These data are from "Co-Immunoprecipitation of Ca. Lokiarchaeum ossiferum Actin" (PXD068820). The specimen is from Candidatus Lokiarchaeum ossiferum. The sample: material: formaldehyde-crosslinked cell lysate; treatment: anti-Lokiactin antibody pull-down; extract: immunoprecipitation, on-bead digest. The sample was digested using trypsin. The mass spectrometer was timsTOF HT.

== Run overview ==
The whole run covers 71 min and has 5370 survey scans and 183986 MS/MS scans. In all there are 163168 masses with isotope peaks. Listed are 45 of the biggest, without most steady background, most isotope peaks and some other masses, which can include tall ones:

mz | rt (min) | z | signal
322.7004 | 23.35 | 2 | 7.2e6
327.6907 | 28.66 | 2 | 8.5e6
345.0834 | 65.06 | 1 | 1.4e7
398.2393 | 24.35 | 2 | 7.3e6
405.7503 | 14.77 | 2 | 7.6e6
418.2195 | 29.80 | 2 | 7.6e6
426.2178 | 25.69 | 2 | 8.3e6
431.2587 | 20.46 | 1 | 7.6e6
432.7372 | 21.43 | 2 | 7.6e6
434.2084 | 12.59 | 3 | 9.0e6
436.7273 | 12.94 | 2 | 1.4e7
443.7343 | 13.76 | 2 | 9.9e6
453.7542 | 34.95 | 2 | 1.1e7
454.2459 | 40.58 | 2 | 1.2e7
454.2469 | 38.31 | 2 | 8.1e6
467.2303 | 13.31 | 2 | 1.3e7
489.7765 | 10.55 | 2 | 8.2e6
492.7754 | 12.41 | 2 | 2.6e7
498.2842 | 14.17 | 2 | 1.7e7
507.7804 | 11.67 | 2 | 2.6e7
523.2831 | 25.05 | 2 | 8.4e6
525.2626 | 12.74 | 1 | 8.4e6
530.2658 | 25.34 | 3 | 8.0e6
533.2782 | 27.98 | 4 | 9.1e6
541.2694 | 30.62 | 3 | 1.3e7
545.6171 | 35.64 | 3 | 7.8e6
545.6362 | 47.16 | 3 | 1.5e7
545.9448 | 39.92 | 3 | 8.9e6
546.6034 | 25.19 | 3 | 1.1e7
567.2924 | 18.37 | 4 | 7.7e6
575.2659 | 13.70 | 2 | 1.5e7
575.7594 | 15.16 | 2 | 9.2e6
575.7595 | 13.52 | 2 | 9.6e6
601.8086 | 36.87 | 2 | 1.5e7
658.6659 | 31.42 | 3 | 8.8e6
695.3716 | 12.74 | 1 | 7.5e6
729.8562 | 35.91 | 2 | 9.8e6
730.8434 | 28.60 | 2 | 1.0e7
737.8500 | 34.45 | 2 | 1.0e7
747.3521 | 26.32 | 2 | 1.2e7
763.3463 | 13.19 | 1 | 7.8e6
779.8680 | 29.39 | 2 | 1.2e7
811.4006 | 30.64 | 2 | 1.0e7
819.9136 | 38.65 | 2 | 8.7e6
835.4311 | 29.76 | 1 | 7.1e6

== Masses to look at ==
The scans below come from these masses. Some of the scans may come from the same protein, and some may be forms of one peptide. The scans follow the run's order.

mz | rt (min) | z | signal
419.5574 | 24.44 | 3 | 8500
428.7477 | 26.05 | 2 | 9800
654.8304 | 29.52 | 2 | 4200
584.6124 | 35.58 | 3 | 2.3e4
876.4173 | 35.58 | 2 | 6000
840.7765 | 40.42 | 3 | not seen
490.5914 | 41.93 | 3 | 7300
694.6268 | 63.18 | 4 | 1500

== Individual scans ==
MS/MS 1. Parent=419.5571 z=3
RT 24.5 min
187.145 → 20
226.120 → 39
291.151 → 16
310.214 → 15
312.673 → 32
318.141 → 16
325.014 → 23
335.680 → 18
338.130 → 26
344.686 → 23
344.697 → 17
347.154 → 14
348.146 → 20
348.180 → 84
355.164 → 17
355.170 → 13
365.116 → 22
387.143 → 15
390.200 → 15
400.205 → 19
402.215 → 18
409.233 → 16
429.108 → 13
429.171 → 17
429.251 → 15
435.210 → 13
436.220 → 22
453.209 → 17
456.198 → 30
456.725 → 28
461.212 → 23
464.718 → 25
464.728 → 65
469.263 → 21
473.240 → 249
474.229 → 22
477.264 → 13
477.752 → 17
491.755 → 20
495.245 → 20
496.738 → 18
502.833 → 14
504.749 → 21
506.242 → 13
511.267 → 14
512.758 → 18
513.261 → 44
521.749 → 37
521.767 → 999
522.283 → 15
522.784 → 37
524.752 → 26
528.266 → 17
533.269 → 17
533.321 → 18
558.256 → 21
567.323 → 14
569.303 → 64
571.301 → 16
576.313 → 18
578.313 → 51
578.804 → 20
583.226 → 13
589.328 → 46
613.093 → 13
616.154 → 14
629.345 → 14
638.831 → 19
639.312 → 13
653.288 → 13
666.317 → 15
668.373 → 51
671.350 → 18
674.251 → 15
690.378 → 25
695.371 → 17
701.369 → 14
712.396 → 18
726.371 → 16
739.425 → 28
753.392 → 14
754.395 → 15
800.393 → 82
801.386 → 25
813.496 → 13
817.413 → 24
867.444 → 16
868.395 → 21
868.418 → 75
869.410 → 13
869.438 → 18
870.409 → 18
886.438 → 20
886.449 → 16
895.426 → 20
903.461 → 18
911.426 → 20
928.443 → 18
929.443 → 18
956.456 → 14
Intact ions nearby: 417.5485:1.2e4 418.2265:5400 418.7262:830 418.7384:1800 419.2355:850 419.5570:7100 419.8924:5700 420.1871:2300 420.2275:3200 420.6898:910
Peak labels: 344.69 is y5^2; 817.41 is y6; 473.24 is y7^2; 521.77 is y8^2; 348.18 is y8^3; 578.31 is y9^2; 569.30 is b5; 558.26 is y4-NH3; 671.35 is y5-NH3; 335.68 is y5-H2O^2; 800.39 is y6-NH3; 400.21 is y6-H2O^2; 928.44 is y7-NH3; 464.73 is y7-NH3^2; 512.76 is y8-H2O^2; 513.26 is y8-NH3^2; 533.27 is b9-NH3^2; 187.15 is a2; 226.12 is PQ internal; 753.39 is PQEIRE internal; 929.44 is y7-NH3 iso1
Proposed peptide: TLPQEIREDR
Probability correct: 99%

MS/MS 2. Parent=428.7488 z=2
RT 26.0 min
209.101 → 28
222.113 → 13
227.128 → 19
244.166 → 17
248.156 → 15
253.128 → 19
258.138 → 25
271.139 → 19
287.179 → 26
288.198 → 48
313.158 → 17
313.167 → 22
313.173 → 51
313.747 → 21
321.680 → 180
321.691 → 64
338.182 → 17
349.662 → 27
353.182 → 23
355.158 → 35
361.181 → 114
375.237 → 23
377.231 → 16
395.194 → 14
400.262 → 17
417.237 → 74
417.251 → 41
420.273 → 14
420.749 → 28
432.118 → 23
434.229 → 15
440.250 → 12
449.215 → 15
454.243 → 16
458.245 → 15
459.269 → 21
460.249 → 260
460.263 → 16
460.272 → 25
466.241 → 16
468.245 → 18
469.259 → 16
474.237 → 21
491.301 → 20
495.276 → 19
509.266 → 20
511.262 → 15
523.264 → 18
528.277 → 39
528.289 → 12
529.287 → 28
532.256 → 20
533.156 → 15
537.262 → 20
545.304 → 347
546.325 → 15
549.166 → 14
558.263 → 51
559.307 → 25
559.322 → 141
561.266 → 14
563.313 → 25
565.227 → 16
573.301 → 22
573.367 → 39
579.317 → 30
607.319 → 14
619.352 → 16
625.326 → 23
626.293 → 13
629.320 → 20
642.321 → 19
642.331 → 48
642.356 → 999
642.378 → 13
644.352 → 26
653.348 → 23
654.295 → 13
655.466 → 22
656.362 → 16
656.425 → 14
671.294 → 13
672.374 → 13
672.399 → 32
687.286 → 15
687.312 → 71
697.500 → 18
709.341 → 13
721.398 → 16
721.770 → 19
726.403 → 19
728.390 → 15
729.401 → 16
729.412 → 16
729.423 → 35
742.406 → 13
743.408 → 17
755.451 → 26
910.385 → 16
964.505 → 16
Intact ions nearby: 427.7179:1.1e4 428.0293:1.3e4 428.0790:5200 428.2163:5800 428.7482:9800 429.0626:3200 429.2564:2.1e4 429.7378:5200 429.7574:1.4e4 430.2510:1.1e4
Peak labels: 288.20 is y2; 417.25 is y3; 545.30 is y4; 642.36 is y5; 321.68 is y5^2; 755.45 is y6; 440.25 is b4; 528.28 is y4-NH3; 625.33 is y5-NH3; 313.17 is y5-NH3^2; 355.16 is PQE internal; 468.25 is LPQE internal
Proposed peptide: TLPQEIR
Probability correct: 80%

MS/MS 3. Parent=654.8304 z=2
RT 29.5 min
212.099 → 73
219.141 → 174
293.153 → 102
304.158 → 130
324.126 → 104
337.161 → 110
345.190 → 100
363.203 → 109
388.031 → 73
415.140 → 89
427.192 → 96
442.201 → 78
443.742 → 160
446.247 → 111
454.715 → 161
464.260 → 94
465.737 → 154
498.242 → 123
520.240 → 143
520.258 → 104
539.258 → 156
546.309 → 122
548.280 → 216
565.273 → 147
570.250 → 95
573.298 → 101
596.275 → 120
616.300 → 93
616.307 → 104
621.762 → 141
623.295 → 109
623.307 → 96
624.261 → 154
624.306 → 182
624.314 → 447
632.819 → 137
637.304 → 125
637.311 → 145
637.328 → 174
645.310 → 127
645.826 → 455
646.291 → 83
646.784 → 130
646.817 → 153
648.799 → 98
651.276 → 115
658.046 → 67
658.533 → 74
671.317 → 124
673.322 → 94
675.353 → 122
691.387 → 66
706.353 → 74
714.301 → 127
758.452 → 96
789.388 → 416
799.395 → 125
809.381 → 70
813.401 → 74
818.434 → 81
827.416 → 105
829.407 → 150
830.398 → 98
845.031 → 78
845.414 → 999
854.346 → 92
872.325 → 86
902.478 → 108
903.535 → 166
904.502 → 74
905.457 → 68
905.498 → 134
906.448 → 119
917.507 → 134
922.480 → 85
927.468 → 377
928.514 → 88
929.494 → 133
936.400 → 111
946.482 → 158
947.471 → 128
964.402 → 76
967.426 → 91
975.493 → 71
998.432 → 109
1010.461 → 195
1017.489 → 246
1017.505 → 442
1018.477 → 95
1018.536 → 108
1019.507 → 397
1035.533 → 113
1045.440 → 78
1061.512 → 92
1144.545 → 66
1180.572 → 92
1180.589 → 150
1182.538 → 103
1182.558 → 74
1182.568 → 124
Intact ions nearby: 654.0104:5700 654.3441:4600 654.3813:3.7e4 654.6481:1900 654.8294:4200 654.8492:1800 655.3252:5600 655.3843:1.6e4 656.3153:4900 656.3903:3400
Peak labels: 845.41 is y7; 946.48 is y8; 1017.51 is y9; 1180.57 is y10; 363.20 is b3; 675.35 is b6; 789.39 is b7; 616.31 is y5-H2O; 827.42 is y7-H2O; 345.19 is b3-H2O; 446.25 is b4-H2O; 1144.55 is b10-H2O; 645.83 is prec-H2O^2; 427.19 is TPNN internal
Proposed peptide: KYATPNNPFEK
Probability correct: 99%

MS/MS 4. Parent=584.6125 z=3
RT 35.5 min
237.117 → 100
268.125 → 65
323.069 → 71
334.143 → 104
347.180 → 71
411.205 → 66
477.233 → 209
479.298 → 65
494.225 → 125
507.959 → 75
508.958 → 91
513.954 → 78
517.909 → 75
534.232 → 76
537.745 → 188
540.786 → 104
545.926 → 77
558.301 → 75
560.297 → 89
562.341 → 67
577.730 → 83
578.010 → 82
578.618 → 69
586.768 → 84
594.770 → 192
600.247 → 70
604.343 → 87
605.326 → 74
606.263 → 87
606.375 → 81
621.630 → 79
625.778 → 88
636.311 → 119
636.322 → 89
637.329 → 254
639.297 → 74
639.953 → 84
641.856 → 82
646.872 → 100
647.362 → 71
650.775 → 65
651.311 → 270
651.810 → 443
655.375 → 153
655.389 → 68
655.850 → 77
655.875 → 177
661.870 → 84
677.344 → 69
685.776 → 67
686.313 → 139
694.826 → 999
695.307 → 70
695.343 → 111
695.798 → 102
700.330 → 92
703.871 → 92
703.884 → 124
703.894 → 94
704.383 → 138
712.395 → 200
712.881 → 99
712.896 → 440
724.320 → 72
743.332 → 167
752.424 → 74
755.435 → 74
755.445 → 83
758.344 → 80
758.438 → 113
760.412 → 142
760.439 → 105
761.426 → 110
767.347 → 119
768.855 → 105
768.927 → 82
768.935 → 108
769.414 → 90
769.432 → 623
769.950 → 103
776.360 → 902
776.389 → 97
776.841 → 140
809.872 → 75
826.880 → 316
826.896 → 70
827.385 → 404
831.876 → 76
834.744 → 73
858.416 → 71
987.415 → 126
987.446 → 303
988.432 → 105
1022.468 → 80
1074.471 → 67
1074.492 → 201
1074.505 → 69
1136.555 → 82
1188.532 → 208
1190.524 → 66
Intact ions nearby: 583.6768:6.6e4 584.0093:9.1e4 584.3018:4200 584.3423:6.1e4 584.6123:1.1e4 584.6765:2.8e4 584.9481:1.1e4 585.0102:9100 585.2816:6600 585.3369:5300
Peak labels: 477.23 is y4; 606.26 is y5; 743.33 is y6; 987.45 is y8; 494.23 is y8^2; 1074.49 is y9; 537.75 is y9^2; 1188.53 is y10; 594.77 is y10^2; 651.31 is y11^2; 694.83 is y12^2; 776.36 is y13^2; 517.91 is y13^3; 826.88 is y14^2; 686.31 is y12-NH3^2; 767.35 is y13-H2O^2; 578.62 is prec-H2O^3; 827.39 is y14^2 iso1
Proposed peptide: VTYSINSPFHEDQSK
Probability correct: 99%

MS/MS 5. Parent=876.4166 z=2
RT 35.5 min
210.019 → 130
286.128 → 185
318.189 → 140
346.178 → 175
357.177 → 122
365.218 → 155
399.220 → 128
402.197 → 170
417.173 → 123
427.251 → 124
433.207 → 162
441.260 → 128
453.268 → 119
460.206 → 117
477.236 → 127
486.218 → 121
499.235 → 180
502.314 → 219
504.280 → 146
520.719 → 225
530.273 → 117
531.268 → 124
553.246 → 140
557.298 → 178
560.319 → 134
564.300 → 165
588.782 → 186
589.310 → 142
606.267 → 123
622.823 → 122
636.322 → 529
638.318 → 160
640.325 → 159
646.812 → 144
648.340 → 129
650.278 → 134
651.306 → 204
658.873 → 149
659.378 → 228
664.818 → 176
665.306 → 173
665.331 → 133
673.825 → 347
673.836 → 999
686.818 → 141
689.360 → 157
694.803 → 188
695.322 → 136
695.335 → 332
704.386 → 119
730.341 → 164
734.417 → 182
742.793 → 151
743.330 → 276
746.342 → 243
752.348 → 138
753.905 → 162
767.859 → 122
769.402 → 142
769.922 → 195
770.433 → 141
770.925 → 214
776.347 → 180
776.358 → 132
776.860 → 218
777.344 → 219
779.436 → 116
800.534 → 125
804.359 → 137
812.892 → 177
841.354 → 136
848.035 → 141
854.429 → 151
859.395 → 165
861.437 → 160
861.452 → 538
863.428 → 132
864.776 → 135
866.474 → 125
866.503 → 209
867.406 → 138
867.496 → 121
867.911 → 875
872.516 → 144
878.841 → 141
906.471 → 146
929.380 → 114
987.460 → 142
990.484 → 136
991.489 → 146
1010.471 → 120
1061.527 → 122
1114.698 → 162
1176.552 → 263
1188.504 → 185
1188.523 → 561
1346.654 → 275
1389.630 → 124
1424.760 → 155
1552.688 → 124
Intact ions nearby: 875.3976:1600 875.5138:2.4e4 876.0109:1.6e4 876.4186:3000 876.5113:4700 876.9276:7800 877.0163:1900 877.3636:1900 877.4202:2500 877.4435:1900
Same neutral mass as scan 4, at another charge and at about the same time. Shared peaks include scan 4's y4, y5, y6, y8, y10, y11^2 and y13^2.
Peak labels: 477.24 is y4; 606.27 is y5; 743.33 is y6; 987.46 is y8; 1188.52 is y10; 651.31 is y11^2; 776.36 is y13^2; 564.30 is b5; 460.21 is y4-NH3; 346.18 is b3-H2O; 433.21 is b4-H2O; 991.49 is b9-H2O; 686.82 is b12-H2O^2; 867.41 is prec-H2O^2; 867.91 is prec-NH3^2; 776.86 is y13^2 iso1
Proposed peptide: VTYSINSPFHEDQSK
Probability correct: 99%

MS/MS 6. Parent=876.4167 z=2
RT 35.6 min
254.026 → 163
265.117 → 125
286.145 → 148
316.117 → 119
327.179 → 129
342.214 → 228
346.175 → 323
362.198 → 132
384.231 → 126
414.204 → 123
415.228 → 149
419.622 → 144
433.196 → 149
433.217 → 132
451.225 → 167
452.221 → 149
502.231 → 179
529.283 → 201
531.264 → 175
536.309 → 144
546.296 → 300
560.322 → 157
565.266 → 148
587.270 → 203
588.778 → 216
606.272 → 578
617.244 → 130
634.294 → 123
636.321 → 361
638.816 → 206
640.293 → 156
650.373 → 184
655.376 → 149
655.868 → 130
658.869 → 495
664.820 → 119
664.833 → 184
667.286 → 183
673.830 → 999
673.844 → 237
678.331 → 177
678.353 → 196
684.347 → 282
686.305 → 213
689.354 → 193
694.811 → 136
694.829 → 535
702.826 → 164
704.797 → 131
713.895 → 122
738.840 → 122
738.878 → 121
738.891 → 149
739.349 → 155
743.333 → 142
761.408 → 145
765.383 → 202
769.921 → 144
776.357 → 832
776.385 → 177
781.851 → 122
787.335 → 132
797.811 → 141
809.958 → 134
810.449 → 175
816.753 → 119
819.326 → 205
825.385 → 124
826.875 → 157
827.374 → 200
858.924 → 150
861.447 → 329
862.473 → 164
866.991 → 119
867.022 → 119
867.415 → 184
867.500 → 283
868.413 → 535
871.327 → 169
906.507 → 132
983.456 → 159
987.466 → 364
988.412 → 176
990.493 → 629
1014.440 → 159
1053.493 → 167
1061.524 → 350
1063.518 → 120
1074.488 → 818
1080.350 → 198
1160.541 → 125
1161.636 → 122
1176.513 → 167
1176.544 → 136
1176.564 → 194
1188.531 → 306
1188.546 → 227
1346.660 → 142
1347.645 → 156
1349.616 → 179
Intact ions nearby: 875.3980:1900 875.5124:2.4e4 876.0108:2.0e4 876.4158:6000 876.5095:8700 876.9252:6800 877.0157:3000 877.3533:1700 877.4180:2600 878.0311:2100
Same precursor as scan 5 and at about the same time. Shared peaks include that scan's y5, y6, y8, y10 and y13^2.
Peak labels: 362.20 is y3; 606.27 is y5; 743.33 is y6; 987.47 is y8; 1074.49 is y9; 1188.53 is y10; 694.83 is y12^2; 776.36 is y13^2; 826.88 is y14^2; 451.23 is b4; 678.35 is b6; 765.38 is b7; 686.31 is y12-NH3^2; 346.18 is b3-H2O; 546.30 is b5-H2O; 565.27 is b10-NH3^2; 867.42 is prec-H2O^2; 827.37 is y14^2 iso1
Proposed peptide: VTYSINSPFHEDQSK
Probability correct: 99%

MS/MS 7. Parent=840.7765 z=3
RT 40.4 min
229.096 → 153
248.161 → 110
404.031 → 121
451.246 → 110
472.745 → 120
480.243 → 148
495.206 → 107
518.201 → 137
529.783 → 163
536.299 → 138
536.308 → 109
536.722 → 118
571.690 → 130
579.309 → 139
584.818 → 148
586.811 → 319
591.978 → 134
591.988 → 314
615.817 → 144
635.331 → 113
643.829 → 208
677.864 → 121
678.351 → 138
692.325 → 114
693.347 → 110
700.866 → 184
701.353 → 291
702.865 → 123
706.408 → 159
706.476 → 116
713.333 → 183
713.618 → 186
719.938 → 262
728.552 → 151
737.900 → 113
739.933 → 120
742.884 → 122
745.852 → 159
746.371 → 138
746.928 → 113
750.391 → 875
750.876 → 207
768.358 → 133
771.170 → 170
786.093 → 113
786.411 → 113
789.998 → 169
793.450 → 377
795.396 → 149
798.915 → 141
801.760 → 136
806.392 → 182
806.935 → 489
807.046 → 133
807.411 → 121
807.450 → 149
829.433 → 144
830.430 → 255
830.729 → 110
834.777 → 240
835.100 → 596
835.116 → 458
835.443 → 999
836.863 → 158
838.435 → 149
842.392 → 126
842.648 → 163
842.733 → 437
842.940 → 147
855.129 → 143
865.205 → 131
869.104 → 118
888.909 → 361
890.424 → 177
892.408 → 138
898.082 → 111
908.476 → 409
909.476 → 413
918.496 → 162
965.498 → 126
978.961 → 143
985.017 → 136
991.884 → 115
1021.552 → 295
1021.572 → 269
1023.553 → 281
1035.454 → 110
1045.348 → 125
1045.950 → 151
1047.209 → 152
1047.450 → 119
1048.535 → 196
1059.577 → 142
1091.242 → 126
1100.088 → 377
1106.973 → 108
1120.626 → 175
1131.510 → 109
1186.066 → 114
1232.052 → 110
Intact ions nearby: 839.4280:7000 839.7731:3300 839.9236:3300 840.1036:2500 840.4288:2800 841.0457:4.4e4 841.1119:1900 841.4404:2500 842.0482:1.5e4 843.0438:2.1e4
Peak labels: 706.41 is y6; 793.45 is y7; 908.48 is y8; 1021.55 is y9; 1120.63 is y10; 529.78 is b10^2; 586.81 is b11^2; 643.83 is b12^2; 700.87 is b13^2; 750.39 is b14^2; 806.94 is b15^2; 635.33 is b12-NH3^2; 834.78 is prec-H2O^3; 835.10 is prec-NH3^3; 835.12 is prec-H2O^3 iso1; 909.48 is y8 iso1
Proposed peptide: QLTTHGHIAVNNNVIDSPSYLVK
Probability correct: 90%

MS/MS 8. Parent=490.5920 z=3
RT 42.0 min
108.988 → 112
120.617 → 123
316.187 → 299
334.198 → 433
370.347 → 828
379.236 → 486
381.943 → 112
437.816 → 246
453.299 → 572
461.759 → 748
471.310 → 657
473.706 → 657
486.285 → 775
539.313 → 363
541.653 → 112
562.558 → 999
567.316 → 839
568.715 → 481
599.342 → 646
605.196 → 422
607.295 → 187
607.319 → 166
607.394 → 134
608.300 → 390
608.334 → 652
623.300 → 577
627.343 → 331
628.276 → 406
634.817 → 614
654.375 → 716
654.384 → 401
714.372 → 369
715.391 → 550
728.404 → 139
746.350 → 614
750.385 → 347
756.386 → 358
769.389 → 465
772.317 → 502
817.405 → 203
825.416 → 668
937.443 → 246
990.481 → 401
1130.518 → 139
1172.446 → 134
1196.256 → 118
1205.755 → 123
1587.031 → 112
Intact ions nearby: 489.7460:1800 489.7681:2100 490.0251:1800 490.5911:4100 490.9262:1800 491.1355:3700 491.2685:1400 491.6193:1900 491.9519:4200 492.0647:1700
Peak labels: 567.32 is y5; 714.37 is y6; 627.34 is b5; 756.39 is b6; 990.48 is b8; 825.42 is y7-H2O
Proposed peptide: ERIVEEFSYLGK
Probability correct: 55%

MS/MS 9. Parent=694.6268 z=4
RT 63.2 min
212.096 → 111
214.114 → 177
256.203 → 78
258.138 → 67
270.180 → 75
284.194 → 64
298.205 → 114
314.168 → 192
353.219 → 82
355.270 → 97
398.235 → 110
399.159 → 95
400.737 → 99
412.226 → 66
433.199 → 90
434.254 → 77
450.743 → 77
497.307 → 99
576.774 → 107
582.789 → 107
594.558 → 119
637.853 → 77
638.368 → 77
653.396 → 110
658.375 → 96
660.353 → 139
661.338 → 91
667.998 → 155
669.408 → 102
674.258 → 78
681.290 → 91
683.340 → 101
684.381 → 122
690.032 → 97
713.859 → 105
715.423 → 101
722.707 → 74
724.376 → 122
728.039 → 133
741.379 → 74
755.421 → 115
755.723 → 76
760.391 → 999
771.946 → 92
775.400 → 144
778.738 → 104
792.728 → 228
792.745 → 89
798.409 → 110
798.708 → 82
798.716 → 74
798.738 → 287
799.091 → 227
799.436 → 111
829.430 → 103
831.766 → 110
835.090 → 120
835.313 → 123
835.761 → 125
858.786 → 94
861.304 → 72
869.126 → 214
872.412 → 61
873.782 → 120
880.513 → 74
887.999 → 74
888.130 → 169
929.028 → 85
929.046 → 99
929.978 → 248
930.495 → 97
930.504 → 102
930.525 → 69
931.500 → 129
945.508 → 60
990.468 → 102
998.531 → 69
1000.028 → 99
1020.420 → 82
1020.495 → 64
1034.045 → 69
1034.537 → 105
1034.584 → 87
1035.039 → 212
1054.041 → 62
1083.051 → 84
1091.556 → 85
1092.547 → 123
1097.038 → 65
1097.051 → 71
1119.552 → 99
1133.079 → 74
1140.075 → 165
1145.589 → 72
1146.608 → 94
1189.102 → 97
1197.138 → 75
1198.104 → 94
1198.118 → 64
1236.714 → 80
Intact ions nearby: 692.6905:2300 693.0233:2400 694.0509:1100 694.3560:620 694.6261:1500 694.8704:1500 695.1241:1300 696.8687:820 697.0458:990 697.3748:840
Peak labels: 400.74 is y6^2; 658.38 is y11^2; 998.53 is y17^2; 1034.05 is y18^2; 1091.56 is y19^2; 728.04 is y19^3; 1140.08 is y20^2; 760.39 is y20^3; 798.41 is y21^3; 869.13 is y23^3; 888.13 is y24^3; 284.19 is b3; 497.31 is b5; 1119.55 is b11; 669.41 is y5-NH3; 1083.05 is y19-NH3^2; 256.20 is a3; 270.18 is GLV internal; 798.74 is y21^3 iso1
Proposed peptide: IGLVNPDAHSDDILSLSVENILERR
Probability correct: 90%

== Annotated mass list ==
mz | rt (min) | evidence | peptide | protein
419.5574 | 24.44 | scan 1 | TLPQEIREDR | 30S ribosomal protein S4 (A0ABY6HXL4)
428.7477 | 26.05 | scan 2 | TLPQEIR (uncertain) | 30S ribosomal protein S4 (A0ABY6HXL4), if the peptide is right
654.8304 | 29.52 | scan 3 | KYATPNNPFEK | 30S ribosomal protein S4 (A0ABY6HXL4)
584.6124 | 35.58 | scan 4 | VTYSINSPFHEDQSK | 30S ribosomal protein S4 (A0ABY6HXL4)
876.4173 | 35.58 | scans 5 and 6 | VTYSINSPFHEDQSK | 30S ribosomal protein S4 (A0ABY6HXL4)
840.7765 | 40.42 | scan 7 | QLTTHGHIAVNNNVIDSPSYLVK | 30S ribosomal protein S4 (A0ABY6HXL4)
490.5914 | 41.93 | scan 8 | ERIVEEFSYLGK (uncertain) | 30S ribosomal protein S4 (A0ABY6HXL4), if the peptide is right
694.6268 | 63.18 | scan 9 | IGLVNPDAHSDDILSLSVENILERR | 30S ribosomal protein S4 (A0ABY6HXL4)

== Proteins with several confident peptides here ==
- Scans 1, 3, 4, 5, 6, 7 and 9: 5 peptides of 30S ribosomal protein S4 (NEF87_004553, A0ABY6HXL4). These scans cover residues 10-20, 60-69, 80-104, 123-145 and 150-164 of its 180 residues. Scans 2 and 8 may belong here too.